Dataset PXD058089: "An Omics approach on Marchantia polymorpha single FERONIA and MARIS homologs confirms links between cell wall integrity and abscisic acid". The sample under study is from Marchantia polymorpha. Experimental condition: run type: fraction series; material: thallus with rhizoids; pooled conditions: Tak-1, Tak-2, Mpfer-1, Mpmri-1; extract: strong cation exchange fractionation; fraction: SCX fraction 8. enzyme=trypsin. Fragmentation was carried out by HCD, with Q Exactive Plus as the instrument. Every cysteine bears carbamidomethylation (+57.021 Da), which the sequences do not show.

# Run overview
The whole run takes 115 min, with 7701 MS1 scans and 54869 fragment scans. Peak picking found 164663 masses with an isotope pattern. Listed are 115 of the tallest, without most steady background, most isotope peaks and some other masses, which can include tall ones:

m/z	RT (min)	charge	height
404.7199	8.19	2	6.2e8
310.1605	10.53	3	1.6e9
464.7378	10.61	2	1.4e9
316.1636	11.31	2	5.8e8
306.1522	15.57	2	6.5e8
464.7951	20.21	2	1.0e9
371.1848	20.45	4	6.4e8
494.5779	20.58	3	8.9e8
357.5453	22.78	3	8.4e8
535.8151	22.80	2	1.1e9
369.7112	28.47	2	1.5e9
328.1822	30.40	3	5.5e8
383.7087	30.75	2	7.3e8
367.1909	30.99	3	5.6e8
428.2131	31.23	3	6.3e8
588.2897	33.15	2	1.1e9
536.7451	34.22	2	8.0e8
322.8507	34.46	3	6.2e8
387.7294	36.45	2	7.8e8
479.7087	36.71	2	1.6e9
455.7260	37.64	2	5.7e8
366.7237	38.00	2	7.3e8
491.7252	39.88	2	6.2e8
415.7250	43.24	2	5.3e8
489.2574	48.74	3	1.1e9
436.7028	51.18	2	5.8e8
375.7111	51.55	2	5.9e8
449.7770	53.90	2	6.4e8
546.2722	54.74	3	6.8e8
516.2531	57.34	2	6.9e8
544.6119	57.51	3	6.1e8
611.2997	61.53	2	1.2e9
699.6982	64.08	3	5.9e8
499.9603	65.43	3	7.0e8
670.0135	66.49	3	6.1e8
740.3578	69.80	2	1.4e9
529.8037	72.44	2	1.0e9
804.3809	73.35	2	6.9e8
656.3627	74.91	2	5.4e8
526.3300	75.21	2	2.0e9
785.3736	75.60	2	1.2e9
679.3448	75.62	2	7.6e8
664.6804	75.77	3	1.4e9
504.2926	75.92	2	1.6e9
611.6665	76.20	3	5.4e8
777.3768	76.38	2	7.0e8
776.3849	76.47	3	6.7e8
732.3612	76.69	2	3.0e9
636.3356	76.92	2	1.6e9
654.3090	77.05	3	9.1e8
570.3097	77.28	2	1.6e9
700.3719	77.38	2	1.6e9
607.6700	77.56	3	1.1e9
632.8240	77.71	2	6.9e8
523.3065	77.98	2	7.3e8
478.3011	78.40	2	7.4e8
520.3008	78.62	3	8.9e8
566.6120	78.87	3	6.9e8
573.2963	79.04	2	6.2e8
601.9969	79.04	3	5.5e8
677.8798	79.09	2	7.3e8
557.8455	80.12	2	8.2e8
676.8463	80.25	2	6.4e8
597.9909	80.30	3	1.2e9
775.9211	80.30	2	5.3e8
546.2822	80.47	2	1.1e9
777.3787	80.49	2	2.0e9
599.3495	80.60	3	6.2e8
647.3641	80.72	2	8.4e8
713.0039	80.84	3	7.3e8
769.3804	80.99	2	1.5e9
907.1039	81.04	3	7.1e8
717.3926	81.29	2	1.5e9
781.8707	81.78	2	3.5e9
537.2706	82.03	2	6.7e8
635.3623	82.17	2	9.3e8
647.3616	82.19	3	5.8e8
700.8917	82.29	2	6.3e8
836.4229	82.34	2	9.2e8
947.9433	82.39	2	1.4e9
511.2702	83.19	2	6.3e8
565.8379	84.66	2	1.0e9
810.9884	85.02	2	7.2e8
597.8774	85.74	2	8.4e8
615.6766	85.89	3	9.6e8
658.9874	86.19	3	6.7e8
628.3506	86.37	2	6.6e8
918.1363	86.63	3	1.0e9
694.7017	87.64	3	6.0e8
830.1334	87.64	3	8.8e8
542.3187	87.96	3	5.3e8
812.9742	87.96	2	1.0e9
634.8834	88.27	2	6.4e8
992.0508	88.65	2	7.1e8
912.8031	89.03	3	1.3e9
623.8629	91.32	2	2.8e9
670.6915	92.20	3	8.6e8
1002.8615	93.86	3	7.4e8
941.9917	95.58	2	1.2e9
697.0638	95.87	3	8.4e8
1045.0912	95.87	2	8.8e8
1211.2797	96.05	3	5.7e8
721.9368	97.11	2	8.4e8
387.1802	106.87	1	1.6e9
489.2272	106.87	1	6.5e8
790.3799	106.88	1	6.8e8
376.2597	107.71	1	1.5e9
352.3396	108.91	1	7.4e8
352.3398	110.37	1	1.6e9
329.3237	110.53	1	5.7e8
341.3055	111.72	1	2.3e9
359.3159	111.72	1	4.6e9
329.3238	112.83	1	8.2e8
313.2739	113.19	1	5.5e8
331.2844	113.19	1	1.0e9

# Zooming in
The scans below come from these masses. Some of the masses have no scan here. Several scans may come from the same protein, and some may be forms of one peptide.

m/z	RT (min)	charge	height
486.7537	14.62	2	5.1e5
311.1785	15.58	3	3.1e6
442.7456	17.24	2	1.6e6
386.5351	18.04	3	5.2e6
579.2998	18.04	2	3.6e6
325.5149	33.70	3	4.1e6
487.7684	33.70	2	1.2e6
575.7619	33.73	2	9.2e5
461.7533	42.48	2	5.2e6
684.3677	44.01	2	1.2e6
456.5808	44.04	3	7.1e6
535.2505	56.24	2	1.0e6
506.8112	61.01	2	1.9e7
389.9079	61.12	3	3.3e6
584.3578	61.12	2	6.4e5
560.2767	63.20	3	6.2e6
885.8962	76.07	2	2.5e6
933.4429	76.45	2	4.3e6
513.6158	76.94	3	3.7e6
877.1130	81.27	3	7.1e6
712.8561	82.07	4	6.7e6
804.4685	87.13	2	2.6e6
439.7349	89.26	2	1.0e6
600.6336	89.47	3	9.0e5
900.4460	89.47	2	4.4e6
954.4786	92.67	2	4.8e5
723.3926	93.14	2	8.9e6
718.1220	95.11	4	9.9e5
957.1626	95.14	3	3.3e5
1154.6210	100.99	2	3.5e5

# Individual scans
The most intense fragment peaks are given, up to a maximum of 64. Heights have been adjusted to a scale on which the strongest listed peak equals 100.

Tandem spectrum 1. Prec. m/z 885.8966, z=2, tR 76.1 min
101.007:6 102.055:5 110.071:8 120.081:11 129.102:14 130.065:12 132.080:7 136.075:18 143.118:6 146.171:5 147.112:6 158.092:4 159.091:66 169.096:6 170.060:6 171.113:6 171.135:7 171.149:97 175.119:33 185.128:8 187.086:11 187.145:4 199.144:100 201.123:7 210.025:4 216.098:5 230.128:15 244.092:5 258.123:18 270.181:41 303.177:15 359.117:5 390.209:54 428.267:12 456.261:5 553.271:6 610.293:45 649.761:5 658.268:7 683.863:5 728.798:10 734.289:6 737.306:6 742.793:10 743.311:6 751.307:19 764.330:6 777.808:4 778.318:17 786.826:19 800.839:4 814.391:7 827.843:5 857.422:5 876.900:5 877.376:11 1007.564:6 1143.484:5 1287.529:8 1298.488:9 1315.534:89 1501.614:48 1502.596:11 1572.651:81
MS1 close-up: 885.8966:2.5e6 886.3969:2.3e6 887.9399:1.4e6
Top candidate: unknown

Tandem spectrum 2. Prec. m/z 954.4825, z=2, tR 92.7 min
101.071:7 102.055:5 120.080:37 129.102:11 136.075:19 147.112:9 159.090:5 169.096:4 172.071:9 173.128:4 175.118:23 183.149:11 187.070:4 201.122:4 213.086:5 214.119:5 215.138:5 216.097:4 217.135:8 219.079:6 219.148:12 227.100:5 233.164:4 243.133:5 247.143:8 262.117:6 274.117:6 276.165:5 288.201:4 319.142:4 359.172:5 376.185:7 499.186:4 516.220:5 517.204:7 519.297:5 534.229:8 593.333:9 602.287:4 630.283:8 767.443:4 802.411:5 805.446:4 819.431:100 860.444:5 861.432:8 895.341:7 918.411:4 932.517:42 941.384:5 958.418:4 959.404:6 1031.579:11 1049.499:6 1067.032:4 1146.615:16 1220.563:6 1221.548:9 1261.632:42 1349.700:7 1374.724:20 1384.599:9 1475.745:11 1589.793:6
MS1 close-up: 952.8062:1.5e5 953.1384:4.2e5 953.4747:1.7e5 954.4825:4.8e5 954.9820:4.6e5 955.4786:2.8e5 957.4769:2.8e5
Top candidate: GNFNTLDDVLPEGFLTR
Probability correct: 99%
Not ruled out: n/a
Source protein: Glycosyltransferase (Mp_7g18730, A0AAF6C168)
Ion assignments:
102.06 immonium E
120.08 immonium F
172.07 b2
175.12 y1
187.07 int(EG)
215.14 int(TL)
216.10 int(NT)
227.10 int(PE)
262.12 int(NF)
276.17 y2
319.14 b3
516.22 b5-18
517.20 b5-17
519.30 y4-17
534.23 b5
593.33 y5
630.28 b6-17
802.41 y7-17
819.43 y7
860.44 y15-17^2
932.52 y8
958.42 b9-18
959.40 b9-17
1031.58 y9
1146.62 y10
1261.63 y11
1374.72 y12
1475.75 y13
1589.79 y14

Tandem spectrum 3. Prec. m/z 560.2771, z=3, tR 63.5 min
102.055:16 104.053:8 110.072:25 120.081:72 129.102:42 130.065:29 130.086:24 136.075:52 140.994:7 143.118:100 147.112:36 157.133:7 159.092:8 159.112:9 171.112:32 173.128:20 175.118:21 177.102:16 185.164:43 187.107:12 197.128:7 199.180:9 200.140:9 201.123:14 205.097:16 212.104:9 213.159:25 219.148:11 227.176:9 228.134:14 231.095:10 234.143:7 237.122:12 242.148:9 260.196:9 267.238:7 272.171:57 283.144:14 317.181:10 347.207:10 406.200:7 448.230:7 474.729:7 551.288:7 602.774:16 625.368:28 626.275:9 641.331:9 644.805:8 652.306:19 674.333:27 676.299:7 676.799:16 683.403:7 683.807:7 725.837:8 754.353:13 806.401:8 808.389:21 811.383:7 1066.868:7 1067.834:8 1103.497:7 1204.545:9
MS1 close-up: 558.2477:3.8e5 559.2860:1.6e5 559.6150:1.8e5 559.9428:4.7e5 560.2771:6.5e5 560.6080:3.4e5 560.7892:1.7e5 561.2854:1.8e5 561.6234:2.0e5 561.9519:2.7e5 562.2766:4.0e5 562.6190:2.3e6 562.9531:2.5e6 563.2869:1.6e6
Top candidate: GIGFVTYEHPESVDK via the M+1 peak
Probability correct: 99%
Not ruled out: n/a
Source protein: RRM domain-containing protein (AXG93_4009s1250, A0A176W292)
Ion assignments:
102.06 immonium E
110.07 immonium H
120.08 immonium F
129.10 y1-18
130.09 y1-17
136.08 immonium Y
143.12 a2
147.11 y1
159.11 int(SV-28)
171.11 b2
173.13 int(VT-28)
177.10 int(GF-28)
187.11 int(SV)
200.14 a3
201.12 int(VT)
205.10 int(GF)
228.13 b3
406.20 y7^2
602.77 y10^2
652.31 y11^2
674.33 y6
725.84 y12^2
754.35 y13^2
811.38 y7
1103.50 y9
1204.55 y10

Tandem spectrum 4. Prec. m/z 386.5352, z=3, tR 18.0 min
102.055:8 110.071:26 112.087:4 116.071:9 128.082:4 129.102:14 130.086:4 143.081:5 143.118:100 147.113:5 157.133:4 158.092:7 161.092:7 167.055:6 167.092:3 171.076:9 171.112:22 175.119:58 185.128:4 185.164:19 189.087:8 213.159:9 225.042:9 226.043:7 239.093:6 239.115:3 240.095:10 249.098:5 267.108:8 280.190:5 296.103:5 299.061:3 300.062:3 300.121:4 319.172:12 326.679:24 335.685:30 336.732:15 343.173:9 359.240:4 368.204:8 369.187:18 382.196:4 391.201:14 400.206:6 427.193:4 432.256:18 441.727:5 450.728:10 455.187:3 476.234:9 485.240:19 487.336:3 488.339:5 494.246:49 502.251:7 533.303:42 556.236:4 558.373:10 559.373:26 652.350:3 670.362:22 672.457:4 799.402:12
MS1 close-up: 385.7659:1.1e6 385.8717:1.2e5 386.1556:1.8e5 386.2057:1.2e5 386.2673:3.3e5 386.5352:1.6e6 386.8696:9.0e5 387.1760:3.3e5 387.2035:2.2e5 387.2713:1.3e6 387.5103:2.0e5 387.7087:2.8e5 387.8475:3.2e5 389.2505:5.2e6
Top candidate: AVSTEHTLSGR
Probability correct: 99%
Not ruled out: n/a
Source protein: RRM domain-containing protein (AXG93_4009s1250, A0A176W292)
Ion assignments:
102.06 immonium E
110.07 immonium H
112.09 immonium R-17
143.12 a2
158.09 y1-17
161.09 int(ST-28)
171.08 int(ST-18)
171.11 b2
175.12 y1
189.09 int(ST)
239.12 int(HT)
249.10 int(EH-18)
267.11 int(EH)
319.17 y3
326.68 y6-18^2
335.69 y6^2
391.20 y7-18^2
400.21 y7^2
432.26 y4
441.73 y8-18^2
450.73 y8^2
455.19 int(STEH)
485.24 y9-18^2
494.25 y9^2
533.30 y5
652.35 y6-18
670.36 y6
799.40 y7

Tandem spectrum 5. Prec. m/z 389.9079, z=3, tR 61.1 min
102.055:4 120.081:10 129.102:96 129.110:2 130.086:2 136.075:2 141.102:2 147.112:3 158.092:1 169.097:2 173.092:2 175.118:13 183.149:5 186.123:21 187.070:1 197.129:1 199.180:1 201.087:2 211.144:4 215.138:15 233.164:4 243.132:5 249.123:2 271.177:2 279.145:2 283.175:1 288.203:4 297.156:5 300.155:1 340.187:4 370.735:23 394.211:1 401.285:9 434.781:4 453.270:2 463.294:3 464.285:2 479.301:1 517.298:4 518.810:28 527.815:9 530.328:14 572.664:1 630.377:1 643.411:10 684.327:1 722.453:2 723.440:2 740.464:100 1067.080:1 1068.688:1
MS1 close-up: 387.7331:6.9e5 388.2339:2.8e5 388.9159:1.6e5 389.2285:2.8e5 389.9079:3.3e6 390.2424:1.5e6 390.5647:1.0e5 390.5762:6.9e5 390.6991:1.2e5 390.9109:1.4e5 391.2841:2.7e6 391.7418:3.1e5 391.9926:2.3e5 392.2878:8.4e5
Top candidate: IEGKPLELLR
Probability correct: 99%
Not ruled out: n/a
Source protein: Uncharacterized protein (AXG93_406s1660, A0A176VBD0)
Ion assignments:
102.06 immonium E
158.09 y1-17
175.12 y1
183.15 int(PL-28)
186.12 int(GK)
187.07 int(EG)
211.14 int(PL)
215.14 a2
243.13 b2
271.18 y2-17
283.18 int(GKP)
288.20 y2
300.16 b3
340.19 int(PLE)
370.74 y6^2
401.29 y3
434.78 y7^2
453.27 int(PLEL)
463.29 y8^2
518.81 y9-18^2
527.82 y9^2
530.33 y4
643.41 y5
722.45 y6-18
723.44 y6-17
740.46 y6

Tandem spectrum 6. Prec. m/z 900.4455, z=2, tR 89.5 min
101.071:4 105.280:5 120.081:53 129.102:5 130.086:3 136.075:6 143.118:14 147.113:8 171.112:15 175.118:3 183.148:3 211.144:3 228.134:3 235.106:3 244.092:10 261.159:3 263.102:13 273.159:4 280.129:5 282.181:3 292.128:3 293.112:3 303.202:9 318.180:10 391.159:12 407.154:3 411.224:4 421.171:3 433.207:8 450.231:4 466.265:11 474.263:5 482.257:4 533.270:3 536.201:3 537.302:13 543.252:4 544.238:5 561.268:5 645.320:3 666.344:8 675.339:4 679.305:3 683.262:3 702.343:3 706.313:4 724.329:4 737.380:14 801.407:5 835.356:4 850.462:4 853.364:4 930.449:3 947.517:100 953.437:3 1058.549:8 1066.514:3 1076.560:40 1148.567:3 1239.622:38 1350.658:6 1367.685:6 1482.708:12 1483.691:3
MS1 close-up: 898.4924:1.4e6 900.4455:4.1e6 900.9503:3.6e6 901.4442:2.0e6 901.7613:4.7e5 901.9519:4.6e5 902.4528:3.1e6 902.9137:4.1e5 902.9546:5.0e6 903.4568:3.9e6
Top candidate: GLFDQYEPIAEAYGVK
Probability correct: 99%
Not ruled out: n/a
Source protein: Uncharacterized protein (AXG93_406s1660, A0A176VBD0)
Ion assignments:
101.07 immonium Q
120.08 immonium F
129.10 y1-18
130.09 y1-17
136.08 immonium Y
143.12 a2
147.11 y1
171.11 b2
183.15 int(PI-28)
211.14 int(PI)
235.11 int(AY)
244.09 int(DQ)
261.16 int(LF)
263.10 int(FD)
282.18 int(PIA)
292.13 int(QY)
293.11 int(YE)
303.20 y3
318.18 b3
391.16 int(FDQ)
407.15 int(DQY)
411.22 int(EPIA)
421.17 int(QYE)
433.21 b4
466.27 y4
474.26 y9^2
482.26 int(PIAEA)
533.27 a5
536.20 int(DQYE)
537.30 y5
543.25 b5-18
544.24 b5-17
561.27 b5
645.32 int(PIAEAY)
666.34 y6
675.34 y12-18^2
706.31 b6-18
724.33 b6
737.38 y7
835.36 b7-18
850.46 y8
853.36 b7
947.52 y9
1058.55 y10-18
1076.56 y10
1239.62 y11
1350.66 y12-17
1367.69 y12
1482.71 y13

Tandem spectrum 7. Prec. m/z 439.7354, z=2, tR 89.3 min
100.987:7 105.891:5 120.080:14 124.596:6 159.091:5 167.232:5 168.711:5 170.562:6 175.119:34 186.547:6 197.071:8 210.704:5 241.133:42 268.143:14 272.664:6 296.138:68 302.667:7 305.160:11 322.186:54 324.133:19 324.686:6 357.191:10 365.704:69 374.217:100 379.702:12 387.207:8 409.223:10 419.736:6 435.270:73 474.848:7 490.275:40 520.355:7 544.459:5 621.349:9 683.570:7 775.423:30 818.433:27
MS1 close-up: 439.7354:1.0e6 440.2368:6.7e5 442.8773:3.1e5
Top candidate: no reliable match

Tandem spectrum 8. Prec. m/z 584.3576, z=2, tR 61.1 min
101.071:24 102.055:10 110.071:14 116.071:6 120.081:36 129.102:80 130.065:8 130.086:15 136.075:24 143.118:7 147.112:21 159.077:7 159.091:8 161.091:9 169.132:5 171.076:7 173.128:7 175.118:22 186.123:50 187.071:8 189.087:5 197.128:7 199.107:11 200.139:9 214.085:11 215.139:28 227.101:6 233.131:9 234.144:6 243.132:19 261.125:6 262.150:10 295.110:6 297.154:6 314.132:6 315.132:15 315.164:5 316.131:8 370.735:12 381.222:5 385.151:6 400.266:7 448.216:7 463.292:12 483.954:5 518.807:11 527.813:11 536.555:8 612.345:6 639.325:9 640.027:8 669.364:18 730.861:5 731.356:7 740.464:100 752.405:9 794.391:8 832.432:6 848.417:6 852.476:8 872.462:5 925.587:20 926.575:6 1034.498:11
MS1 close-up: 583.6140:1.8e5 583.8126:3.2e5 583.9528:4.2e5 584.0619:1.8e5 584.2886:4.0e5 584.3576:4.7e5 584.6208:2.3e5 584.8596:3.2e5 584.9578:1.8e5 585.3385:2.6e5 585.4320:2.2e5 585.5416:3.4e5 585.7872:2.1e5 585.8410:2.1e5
The same neutral mass as scan 5, at another charge and at about the same time. Shared peaks include that scan's b2, y1, y6, y6^2, y8^2 and y9^2.
Top candidate: IEGKPLELLR
Probability correct: 90%
Not ruled out: n/a
Source protein: Uncharacterized protein (AXG93_406s1660, A0A176VBD0)
Ion assignments:
102.06 immonium E
175.12 y1
215.14 a2
243.13 b2
297.15 int(EGK-18)
315.16 int(EGK)
370.74 y6^2
463.29 y8^2
518.81 y9-18^2
527.81 y9^2
740.46 y6
925.59 y8

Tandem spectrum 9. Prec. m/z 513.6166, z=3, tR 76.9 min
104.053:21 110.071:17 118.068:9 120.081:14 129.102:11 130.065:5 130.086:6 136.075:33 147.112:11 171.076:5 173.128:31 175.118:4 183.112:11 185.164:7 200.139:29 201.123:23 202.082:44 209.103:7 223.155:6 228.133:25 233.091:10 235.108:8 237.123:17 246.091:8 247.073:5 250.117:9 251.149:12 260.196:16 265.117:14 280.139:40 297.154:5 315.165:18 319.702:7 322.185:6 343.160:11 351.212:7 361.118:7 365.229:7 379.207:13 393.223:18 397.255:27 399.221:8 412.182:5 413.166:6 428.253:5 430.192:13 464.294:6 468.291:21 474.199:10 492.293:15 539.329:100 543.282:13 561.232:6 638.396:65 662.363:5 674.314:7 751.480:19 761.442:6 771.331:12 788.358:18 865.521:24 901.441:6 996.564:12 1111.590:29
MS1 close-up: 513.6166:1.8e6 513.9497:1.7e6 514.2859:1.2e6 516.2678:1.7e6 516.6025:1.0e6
Top candidate: ISNLDMNLVAAHIK
Probability correct: 99%
Not ruled out: n/a
Source protein: NADP-dependent oxidoreductase domain-containing protein (AXG93_406s1030, A0A176VC49)
Ion assignments:
104.05 immonium M
110.07 immonium H
129.10 y1-18
130.09 y1-17
147.11 y1
173.13 a2
183.11 b2-18
200.14 int(NL-28)
201.12 b2
202.08 int(SN)
209.10 int(AH)
223.16 int(HI-28)
228.13 int(NL)
246.09 int(MN)
247.07 int(DM)
251.15 int(HI)
260.20 y2
280.14 int(AAH)
297.15 b3-18
315.17 b3
319.70 y6^2
322.19 int(AHI)
343.16 int(NLD)
361.12 int(DMN)
379.21 int(VAAH)
393.22 int(AAHI)
397.26 y3
428.25 b4
430.19 int(SNLD)
468.29 y4
474.20 int(NLDM)
539.33 y5
638.40 y6
674.31 b6
751.48 y7
771.33 b7-17
788.36 b7
865.52 y8
901.44 b8
996.56 y9
1111.59 y10

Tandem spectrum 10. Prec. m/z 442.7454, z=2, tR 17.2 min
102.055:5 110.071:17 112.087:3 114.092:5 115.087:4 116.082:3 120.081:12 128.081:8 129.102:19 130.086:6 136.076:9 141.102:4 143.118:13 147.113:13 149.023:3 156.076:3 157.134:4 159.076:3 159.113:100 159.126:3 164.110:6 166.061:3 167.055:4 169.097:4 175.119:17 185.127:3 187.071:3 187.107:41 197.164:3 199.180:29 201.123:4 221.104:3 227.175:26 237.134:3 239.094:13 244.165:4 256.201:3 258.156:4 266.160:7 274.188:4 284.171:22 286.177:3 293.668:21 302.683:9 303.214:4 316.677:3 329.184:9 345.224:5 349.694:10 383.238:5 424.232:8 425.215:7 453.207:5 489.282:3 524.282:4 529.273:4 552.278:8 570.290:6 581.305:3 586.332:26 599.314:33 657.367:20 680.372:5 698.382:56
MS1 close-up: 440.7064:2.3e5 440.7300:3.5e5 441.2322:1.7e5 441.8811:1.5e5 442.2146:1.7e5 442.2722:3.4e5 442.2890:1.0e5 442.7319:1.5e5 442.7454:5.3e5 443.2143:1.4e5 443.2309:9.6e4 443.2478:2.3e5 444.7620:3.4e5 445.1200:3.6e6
Top candidate: SVVSEVHK
Probability correct: 98%
Not ruled out: n/a
Source protein: Uncharacterized protein (AXG93_406s1660, A0A176VBD0)
Ion assignments:
102.06 immonium E
110.07 immonium H
129.10 y1-18
130.09 y1-17
147.11 y1
159.11 a2
169.10 b2-18
187.11 b2
237.13 int(VH)
266.16 y2-18
284.17 y2
286.18 b3
349.69 y6^2
383.24 y3
453.21 int(SEVH)
581.31 y5-18
599.31 y5
680.37 y6-18
698.38 y6

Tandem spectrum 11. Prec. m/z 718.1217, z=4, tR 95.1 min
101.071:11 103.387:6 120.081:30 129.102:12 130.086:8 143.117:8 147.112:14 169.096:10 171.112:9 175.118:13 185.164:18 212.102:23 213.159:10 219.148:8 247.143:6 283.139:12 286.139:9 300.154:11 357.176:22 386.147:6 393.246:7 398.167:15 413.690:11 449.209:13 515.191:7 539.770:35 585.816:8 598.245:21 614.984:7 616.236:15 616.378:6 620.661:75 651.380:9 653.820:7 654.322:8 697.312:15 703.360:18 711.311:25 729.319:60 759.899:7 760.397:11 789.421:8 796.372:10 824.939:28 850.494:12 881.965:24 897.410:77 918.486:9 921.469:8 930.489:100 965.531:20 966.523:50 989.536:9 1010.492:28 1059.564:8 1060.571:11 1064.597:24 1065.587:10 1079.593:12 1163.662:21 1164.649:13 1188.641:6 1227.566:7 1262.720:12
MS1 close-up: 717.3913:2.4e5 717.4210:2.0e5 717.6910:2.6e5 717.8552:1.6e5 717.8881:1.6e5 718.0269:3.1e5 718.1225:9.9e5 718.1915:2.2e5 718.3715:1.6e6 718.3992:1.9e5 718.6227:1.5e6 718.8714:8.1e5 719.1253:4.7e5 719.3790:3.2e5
Top candidate: M(ox)THETLPALPNADAEVVVDSLKEFVK
Probability correct: 99%
Not ruled out: n/a
Source protein: Uncharacterized protein (MARPO_3986s0001, A0A2R6VXB1)
Ion assignments:
120.08 immonium F
129.10 y1-18
130.09 y1-17
147.11 y1
169.10 int(PA)
212.10 int(PN)
219.15 int(FV-28)
247.14 int(FV)
283.14 int(PNA)
300.15 int(AEV)
386.15 b3
393.25 y3
398.17 int(PNAD)
413.69 b7^2
449.21 b8^2
515.19 b4
598.25 int(PNADAE)
616.24 b5
620.66 y17^3
711.31 b6-18
729.32 b6
789.42 y14^2
824.94 y15^2
850.49 y7
881.97 y16^2
897.41 b8
930.49 y17^2
965.53 y8
1010.49 b9
1064.60 y9
1163.66 y10
1262.72 y11

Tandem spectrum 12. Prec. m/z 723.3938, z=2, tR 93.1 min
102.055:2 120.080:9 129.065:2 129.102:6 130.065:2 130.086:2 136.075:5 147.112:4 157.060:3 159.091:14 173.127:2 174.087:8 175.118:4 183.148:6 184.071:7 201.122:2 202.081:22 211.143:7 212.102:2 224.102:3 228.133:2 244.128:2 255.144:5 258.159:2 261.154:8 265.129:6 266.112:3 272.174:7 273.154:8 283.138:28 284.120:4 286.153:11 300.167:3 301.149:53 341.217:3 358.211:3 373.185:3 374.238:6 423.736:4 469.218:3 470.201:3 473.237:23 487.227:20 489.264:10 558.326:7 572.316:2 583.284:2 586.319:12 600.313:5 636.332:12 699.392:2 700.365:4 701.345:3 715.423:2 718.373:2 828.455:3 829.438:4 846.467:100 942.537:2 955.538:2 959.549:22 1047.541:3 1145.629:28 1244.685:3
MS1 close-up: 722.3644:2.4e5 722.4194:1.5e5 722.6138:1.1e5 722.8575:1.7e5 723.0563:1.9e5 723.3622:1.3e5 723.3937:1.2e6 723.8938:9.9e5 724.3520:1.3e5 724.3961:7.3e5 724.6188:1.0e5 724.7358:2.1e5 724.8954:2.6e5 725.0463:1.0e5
Top candidate: NSVWIPIFDINK
Probability correct: 99%
Not ruled out: n/a
Source protein: Rhodanese domain-containing protein (AXG93_1433s1470, A0A176W8Y3)
Ion assignments:
120.08 immonium F
129.10 y1-18
130.09 y1-17
147.11 y1
159.09 immonium W
174.09 a2
183.15 int(IP-28)
184.07 b2-18
202.08 b2
211.14 int(IP)
228.13 int(IN)
244.13 y2-17
258.16 int(VW-28)
261.15 y2
272.17 int(WI-28)
273.15 a3
283.14 b3-18
284.12 b3-17
286.15 int(VW)
300.17 int(WI)
301.15 b3
358.21 int(PIF)
373.19 int(SVW)
374.24 y3
423.74 y7^2
469.22 b4-18
470.20 b4-17
473.24 int(PIFD)
487.23 b4
489.26 y4
572.32 a5
583.28 b5-17
586.32 int(PIFDI)
600.31 b5
636.33 y5
700.37 int(PIFDIN)
828.46 y7-18
829.44 y7-17
846.47 y7
959.55 y8
1145.63 y9

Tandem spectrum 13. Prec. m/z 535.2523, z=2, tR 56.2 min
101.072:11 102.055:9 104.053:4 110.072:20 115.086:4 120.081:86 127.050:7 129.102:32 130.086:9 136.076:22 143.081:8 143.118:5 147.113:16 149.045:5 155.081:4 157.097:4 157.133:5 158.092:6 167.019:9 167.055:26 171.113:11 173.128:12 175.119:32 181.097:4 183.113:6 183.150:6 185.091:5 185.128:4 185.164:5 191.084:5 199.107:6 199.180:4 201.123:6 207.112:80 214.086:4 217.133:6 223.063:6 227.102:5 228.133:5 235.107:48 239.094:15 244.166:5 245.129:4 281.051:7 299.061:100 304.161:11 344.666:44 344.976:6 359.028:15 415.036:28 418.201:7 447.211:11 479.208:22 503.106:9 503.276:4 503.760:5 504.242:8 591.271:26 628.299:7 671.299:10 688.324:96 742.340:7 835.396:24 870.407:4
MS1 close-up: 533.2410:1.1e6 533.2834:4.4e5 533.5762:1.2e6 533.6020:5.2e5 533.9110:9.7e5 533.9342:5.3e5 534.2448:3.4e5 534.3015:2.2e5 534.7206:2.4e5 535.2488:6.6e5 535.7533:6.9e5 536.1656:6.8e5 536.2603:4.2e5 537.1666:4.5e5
Top candidate: SFFPSAEER
Probability correct: 99%
Not ruled out: n/a
Source protein: ARMC9 CTLH-like domain-containing protein (Mp_1g02730, A0AAF6AKU1)
Ion assignments:
102.06 immonium E
120.08 immonium F
157.10 int(PS-28)
158.09 y1-17
175.12 y1
185.09 int(PS)
207.11 a2
217.13 int(FP-28)
235.11 b2
245.13 int(FP)
304.16 y2
344.67 y6^2
418.20 y7^2
504.24 y4
591.27 y5
671.30 y6-17
688.32 y6
835.40 y7

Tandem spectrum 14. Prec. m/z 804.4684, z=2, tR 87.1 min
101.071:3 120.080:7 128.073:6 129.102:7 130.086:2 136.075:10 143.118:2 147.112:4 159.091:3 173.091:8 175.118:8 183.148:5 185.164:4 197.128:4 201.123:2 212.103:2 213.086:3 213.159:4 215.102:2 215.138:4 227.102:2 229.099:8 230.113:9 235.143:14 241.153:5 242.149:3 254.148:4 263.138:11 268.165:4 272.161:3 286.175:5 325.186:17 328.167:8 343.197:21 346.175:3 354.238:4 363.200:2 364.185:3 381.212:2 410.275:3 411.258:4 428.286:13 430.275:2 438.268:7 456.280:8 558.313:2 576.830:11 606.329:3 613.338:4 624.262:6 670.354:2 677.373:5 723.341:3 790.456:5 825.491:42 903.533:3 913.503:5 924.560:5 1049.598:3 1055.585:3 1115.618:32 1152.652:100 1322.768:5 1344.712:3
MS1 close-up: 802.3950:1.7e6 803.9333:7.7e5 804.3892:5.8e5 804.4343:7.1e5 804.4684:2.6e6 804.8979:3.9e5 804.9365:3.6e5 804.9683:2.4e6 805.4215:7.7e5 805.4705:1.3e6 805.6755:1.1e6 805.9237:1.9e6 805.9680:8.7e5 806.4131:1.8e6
Top candidate: TALGLPMVPQAVGVVR
Probability correct: 99%
Not ruled out: n/a
Source protein: Uncharacterized protein (AXG93_406s1660, A0A176VBD0)
Ion assignments:
101.07 immonium Q
173.09 b2
175.12 y1
197.13 int(VP)
229.10 int(PM)
242.15 int(ALG)
268.17 b3-18
286.18 b3
325.19 b4-18
328.17 int(PMV)
343.20 b4
428.29 a5
430.28 y4
438.27 b5-18
456.28 b5
576.83 y11^2
825.49 y8
924.56 y9
1152.65 y11
1322.77 y13

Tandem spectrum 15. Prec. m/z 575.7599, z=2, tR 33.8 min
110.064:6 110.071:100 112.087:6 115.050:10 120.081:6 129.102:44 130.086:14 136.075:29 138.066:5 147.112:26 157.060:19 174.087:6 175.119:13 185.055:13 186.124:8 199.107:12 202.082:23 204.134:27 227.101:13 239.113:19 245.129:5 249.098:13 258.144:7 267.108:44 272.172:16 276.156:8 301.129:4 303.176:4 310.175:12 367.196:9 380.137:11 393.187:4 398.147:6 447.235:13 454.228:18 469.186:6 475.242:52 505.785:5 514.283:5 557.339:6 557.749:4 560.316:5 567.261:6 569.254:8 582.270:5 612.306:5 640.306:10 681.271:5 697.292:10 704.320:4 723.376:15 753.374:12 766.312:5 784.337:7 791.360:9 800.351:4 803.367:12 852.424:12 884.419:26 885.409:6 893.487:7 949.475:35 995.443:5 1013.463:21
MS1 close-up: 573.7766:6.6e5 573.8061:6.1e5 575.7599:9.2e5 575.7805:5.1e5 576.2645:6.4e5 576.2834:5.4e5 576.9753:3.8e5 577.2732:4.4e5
Top candidate: HEMALDSYGK
Probability correct: 90%
Not ruled out: n/a
Source protein: ARMC9 CTLH-like domain-containing protein (Mp_1g02730, A0AAF6AKU1)
Ion assignments:
110.07 immonium H
129.10 y1-18
130.09 y1-17
136.08 immonium Y
147.11 y1
186.12 y2-18
204.13 y2
239.11 a2
249.10 b2-18
267.11 b2
367.20 y3
380.14 b3-18
398.15 b3
454.23 y4
469.19 b4
569.25 y5
582.27 b5
697.29 b6
753.37 y7
766.31 b7-18
784.34 b7
884.42 y8
995.44 y9-18
1013.46 y9

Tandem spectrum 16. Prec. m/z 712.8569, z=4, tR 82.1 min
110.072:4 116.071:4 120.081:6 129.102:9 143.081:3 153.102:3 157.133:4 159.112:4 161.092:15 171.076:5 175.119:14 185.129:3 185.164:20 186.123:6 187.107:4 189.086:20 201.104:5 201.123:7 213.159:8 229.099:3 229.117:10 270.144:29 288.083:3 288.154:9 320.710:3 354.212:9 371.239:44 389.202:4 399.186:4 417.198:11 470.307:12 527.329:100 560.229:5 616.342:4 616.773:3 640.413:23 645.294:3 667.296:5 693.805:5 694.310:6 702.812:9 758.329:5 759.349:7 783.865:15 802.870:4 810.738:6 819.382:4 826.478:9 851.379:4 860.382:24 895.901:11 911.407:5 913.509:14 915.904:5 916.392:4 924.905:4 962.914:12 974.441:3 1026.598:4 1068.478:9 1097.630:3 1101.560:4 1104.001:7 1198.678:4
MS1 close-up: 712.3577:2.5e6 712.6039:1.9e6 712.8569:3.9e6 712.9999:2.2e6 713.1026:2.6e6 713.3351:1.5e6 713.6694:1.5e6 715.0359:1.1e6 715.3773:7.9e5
Top candidate: TSVEPMGEESDHVHITALSDALGVPVR via the M+2 peak
Probability correct: 99%
Not ruled out: n/a
Source protein: ubiquitinyl hydrolase 1 (Mp_1g03600, A0AAF6AL58)
Ion assignments:
110.07 immonium H
157.13 int(AL-28)
159.11 int(SV-28)
161.09 a2
171.08 b2-18
175.12 y1
185.13 int(AL)
186.12 y3^2
187.11 int(SV)
189.09 b2
201.10 int(PM-28)
201.12 int(LS)
229.10 int(PM)
229.12 int(VE)
270.14 b3-18
288.15 b3
320.71 y6^2
354.21 y3-17
371.24 y3
389.20 a4
399.19 b4-18
417.20 b4
470.31 y4
527.33 y5
640.41 y6
645.29 b6
810.74 y23^3
826.48 y8
913.51 y9
1026.60 y10
1068.48 b20^2
1097.63 y11
1101.56 y21^2
1104.00 b21^2
1198.68 y12

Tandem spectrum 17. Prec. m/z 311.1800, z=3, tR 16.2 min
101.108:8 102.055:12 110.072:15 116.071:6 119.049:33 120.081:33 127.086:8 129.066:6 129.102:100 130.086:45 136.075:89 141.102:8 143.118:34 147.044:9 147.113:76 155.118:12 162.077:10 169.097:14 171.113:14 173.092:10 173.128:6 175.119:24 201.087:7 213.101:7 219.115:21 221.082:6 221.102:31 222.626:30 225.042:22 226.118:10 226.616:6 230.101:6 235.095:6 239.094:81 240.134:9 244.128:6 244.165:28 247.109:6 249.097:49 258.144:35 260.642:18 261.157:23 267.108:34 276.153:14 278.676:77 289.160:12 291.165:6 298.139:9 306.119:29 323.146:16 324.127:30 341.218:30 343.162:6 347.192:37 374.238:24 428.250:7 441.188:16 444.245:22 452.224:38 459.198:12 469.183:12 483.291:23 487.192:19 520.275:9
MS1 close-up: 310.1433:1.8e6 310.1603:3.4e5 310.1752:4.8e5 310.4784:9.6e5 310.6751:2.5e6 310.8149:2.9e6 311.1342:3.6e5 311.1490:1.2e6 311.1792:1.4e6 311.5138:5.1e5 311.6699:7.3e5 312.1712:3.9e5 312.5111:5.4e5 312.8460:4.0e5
Top candidate: unidentified

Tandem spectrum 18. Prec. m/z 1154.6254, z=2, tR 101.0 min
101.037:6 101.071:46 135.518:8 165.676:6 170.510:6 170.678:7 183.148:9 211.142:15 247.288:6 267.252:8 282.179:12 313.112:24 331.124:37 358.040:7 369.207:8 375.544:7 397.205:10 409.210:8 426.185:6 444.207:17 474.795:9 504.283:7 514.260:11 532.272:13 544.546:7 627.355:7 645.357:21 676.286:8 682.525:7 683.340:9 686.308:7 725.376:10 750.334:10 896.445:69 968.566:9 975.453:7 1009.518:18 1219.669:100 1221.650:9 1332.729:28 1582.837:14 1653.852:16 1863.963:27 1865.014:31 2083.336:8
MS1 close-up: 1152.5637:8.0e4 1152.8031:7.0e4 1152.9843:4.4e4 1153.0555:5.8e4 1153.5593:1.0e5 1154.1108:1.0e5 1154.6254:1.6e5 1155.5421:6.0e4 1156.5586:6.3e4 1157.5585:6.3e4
Top candidate: DSQLPLASYLPLLPLNYFDK via the M+1 peak
Probability correct: 90%
Not ruled out: n/a
Source protein: Uncharacterized protein (AXG93_406s1660, A0A176VBD0)
Ion assignments:
101.07 immonium Q
183.15 int(LP-28)
211.14 int(LP)
282.18 int(PLA)
313.11 b3-18
331.12 b3
409.21 y3
444.21 b4
532.27 int(PLASY)
645.36 int(PLASYL)
686.31 y5
725.38 b7
896.45 y7
1009.52 y8
1219.67 y10
1332.73 y11
1582.84 y13
1653.85 y14

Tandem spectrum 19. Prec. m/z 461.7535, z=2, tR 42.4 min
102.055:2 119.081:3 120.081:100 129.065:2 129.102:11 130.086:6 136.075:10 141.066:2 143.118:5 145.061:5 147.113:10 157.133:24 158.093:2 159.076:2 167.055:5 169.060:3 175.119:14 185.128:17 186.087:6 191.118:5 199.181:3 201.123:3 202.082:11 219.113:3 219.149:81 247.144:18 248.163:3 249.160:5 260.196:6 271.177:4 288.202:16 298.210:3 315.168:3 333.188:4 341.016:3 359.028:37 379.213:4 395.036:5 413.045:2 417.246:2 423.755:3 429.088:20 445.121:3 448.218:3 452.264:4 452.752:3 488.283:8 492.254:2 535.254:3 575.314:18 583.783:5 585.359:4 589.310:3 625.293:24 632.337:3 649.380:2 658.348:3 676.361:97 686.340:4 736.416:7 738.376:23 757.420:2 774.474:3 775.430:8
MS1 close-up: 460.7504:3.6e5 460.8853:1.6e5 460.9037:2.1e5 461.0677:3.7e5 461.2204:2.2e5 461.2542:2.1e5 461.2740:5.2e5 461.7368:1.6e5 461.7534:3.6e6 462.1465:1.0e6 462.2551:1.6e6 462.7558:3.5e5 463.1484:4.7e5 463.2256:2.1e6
Top candidate: FVTSAEIR
Probability correct: 99%
Not ruled out: n/a
Source protein: ubiquitinyl hydrolase 1 (Mp_1g03600, A0AAF6AL58)
Ion assignments:
102.06 immonium E
120.08 immonium F
141.07 int(SA-18)
158.09 y1-17
159.08 int(SA)
175.12 y1
201.12 int(VT)
219.15 a2
247.14 b2
271.18 y2-17
288.20 y2
379.21 y7-18^2
417.25 y3
452.75 precursor-18^2
488.28 y4
575.31 y5
658.35 y6-18
676.36 y6
757.42 y7-18
775.43 y7

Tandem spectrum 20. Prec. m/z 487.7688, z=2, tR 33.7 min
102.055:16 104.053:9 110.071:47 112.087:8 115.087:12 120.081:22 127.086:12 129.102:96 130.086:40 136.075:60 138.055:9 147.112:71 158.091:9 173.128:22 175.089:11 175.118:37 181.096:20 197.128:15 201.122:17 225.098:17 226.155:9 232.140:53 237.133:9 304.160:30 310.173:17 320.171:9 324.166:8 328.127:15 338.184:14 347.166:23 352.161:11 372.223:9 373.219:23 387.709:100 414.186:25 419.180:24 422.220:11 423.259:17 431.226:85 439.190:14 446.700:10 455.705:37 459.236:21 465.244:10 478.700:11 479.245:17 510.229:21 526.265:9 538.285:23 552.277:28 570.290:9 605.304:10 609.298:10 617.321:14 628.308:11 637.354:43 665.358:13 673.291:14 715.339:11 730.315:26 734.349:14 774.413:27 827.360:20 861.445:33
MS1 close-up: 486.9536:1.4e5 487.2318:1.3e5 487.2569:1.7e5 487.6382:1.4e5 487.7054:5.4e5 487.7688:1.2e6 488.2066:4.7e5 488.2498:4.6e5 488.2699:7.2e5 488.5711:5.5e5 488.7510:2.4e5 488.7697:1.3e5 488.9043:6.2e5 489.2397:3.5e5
Top candidate: ISHVDLYK
Probability correct: 99%
Not ruled out: n/a
Source protein: glutathione transferase (AXG93_2062s1050, A0A176VDY9)
Ion assignments:
110.07 immonium H
129.10 y1-18
130.09 y1-17
136.08 immonium Y
147.11 y1
173.13 a2
201.12 b2
225.10 int(SH)
237.13 int(HV)
310.17 y2
320.17 b3-18
324.17 int(SHV)
338.18 b3
352.16 int(HVD)
387.71 y6^2
422.22 y7-18^2
423.26 y3
431.23 y7^2
439.19 int(SHVD)
465.24 int(HVDL)
538.29 y4
552.28 b5
637.35 y5
665.36 b6
774.41 y6
861.45 y7
Likely interfering peptide: M(ox)PGYYDGR (2+), giving y1 175.12, y2 232.14, y3 347.17, y4 510.23, y5 673.29, y6 730.32, y7 827.36

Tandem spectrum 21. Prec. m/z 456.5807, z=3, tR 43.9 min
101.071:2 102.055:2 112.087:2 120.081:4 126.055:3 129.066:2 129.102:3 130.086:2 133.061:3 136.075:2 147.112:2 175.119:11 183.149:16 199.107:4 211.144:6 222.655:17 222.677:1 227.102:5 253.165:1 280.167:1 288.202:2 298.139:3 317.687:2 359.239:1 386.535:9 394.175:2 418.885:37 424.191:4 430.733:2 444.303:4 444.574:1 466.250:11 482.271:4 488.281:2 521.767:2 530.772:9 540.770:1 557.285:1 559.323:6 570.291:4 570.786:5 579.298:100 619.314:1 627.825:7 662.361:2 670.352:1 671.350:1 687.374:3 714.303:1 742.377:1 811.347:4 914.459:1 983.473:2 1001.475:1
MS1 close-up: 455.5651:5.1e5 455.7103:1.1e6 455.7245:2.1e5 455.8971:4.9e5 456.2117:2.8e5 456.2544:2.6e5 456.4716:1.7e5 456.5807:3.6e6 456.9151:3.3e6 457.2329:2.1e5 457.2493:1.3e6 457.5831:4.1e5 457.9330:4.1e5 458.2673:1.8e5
Top candidate: LPPEATAEDLRR
Probability correct: 99%
Not ruled out: n/a
Source protein: RRM domain-containing protein (AXG93_4009s1250, A0A176W292)
Ion assignments:
102.06 immonium E
112.09 immonium R-17
175.12 y1
183.15 a2
199.11 int(PE-28)
211.14 b2
222.66 y3^2
227.10 int(PE)
280.17 y4^2
298.14 int(PEA)
386.54 y10^3
418.89 y11^3
430.73 y7^2
444.30 y3
466.25 y8^2
521.77 y9-18^2
530.77 y9^2
570.29 y10-18^2
570.79 y10-17^2
579.30 y10^2
619.31 y11-17^2
627.83 y11^2
671.35 y5-17
742.38 y6-17
914.46 y8-17

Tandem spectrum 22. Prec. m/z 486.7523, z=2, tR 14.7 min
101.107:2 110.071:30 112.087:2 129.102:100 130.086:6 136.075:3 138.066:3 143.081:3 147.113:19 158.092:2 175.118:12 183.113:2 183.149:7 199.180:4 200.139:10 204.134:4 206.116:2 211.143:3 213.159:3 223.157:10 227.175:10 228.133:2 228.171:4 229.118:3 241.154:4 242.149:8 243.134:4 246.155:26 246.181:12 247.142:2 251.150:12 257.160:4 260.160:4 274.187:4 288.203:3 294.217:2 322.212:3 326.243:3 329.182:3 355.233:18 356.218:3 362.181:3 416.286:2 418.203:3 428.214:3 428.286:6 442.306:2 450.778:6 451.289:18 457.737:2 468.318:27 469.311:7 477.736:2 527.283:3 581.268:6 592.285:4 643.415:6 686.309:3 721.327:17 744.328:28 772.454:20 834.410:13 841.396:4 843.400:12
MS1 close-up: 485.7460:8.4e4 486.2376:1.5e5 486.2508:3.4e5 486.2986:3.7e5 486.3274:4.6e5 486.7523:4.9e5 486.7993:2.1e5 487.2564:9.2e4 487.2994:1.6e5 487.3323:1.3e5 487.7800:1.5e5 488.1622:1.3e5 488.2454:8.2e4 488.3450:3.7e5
Top candidate: no reliable match

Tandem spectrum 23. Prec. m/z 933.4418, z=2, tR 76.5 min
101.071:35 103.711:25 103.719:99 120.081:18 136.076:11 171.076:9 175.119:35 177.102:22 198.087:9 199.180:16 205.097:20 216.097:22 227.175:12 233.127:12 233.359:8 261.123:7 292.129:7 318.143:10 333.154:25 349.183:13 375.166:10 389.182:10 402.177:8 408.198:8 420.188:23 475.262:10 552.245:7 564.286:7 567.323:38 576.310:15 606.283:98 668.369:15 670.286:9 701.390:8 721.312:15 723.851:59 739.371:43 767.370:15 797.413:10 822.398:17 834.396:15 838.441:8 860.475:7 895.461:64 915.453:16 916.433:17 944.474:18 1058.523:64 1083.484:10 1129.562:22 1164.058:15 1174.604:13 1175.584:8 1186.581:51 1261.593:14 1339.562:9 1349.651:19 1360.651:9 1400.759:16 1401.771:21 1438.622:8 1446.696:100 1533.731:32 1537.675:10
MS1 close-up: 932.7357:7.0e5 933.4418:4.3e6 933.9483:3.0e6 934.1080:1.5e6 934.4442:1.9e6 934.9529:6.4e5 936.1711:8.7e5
Top candidate: GFQSPYGAYGVYTSAAAR
Probability correct: 99%
Not ruled out: n/a
Source protein: RRM domain-containing protein (AXG93_4009s1250, A0A176W292)
Ion assignments:
101.07 immonium Q
120.08 immonium F
136.08 immonium Y
175.12 y1
177.10 a2
198.09 int(QS-18)
205.10 b2
216.10 int(QS)
233.13 int(PY-28)
261.12 int(PY)
292.13 int(YGA)
318.14 int(PYG)
333.15 b3
389.18 int(PYGA)
402.18 b4-18
420.19 b4
475.26 y5
552.25 int(PYGAY)
576.31 y6
723.85 y14^2
739.37 y7
767.37 y15^2
822.40 y16-18^2
838.44 y8
895.46 y9
1058.52 y10
1129.56 y11
1186.58 y12
1349.65 y13
1446.70 y14
1533.73 y15

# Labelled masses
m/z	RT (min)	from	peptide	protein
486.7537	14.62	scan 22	unlabelled	-
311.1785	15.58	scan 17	unlabelled	-
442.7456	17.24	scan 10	SVVSEVHK	Uncharacterized protein (A0A176VBD0)
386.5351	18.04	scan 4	AVSTEHTLSGR	RRM domain-containing protein (A0A176W292)
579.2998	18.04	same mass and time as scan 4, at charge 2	AVSTEHTLSGR	RRM domain-containing protein (A0A176W292)
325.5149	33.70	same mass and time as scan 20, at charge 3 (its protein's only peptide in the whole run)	ISHVDLYK	glutathione transferase (A0A176VDY9) (rests on one peptide)
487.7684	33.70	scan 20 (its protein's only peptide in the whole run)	ISHVDLYK	glutathione transferase (A0A176VDY9) (rests on one peptide)
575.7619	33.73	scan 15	HEMALDSYGK	ARMC9 CTLH-like domain-containing protein (A0AAF6AKU1)
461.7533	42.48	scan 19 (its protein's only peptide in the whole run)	FVTSAEIR	ubiquitinyl hydrolase 1 (A0AAF6AL58) (rests on one peptide)
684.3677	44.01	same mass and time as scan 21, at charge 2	LPPEATAEDLRR	RRM domain-containing protein (A0A176W292)
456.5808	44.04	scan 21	LPPEATAEDLRR	RRM domain-containing protein (A0A176W292)
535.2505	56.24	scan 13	SFFPSAEER	ARMC9 CTLH-like domain-containing protein (A0AAF6AKU1)
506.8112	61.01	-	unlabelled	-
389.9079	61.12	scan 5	IEGKPLELLR	Uncharacterized protein (A0A176VBD0)
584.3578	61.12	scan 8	IEGKPLELLR	Uncharacterized protein (A0A176VBD0)
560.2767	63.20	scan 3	GIGFVTYEHPESVDK via the M+1 peak	RRM domain-containing protein (A0A176W292)
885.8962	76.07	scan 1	unlabelled	-
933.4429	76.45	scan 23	GFQSPYGAYGVYTSAAAR	RRM domain-containing protein (A0A176W292)
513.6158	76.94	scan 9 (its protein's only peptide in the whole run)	ISNLDMNLVAAHIK	NADP-dependent oxidoreductase domain-containing protein (A0A176VC49) (rests on one peptide)
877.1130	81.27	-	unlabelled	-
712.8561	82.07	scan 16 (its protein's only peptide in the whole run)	TSVEPMGEESDHVHITALSDALGVPVR via the M+2 peak	ubiquitinyl hydrolase 1 (A0AAF6AL58) (rests on one peptide)
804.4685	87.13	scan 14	TALGLPMVPQAVGVVR	Uncharacterized protein (A0A176VBD0)
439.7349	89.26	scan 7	unlabelled	-
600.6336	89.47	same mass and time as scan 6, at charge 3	GLFDQYEPIAEAYGVK	Uncharacterized protein (A0A176VBD0)
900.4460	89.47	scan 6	GLFDQYEPIAEAYGVK	Uncharacterized protein (A0A176VBD0)
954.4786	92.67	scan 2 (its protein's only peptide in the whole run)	GNFNTLDDVLPEGFLTR	Glycosyltransferase (A0AAF6C168) (rests on one peptide)
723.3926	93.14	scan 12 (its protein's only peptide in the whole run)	NSVWIPIFDINK	Rhodanese domain-containing protein (A0A176W8Y3) (rests on one peptide)
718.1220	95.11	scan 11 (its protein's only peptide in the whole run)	M(ox)THETLPALPNADAEVVVDSLKEFVK	Uncharacterized protein (A0A2R6VXB1) (rests on one peptide)
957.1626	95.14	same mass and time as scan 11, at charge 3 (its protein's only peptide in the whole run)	M(ox)THETLPALPNADAEVVVDSLKEFVK	Uncharacterized protein (A0A2R6VXB1) (rests on one peptide)
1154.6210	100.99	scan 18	DSQLPLASYLPLLPLNYFDK via the M+1 peak	Uncharacterized protein (A0A176VBD0)

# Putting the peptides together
- Scans 3, 4, 21 and 23: 4 peptides of RRM domain-containing protein (AXG93_4009s1250, A0A176W292). These scans cover residues 36-46, 109-123, 154-171 and 258-269 of its 408 residues.
- Scans 5, 6, 8, 10, 14 and 18: 5 peptides of Uncharacterized protein (AXG93_406s1660, A0A176VBD0). These scans cover residues 227-236, 277-284, 293-308, 312-327 and 342-361 of its 407 residues.
- Scans 13 and 15: 2 peptides of ARMC9 CTLH-like domain-containing protein (Mp_1g02730, A0AAF6AKU1). These scans cover residues 84-92 and 591-600 of its 659 residues.
- Scans 16 and 19: 2 peptides of ubiquitinyl hydrolase 1 (Mp_1g03600, A0AAF6AL58). These scans cover residues 172-179 and 203-229 of its 325 residues.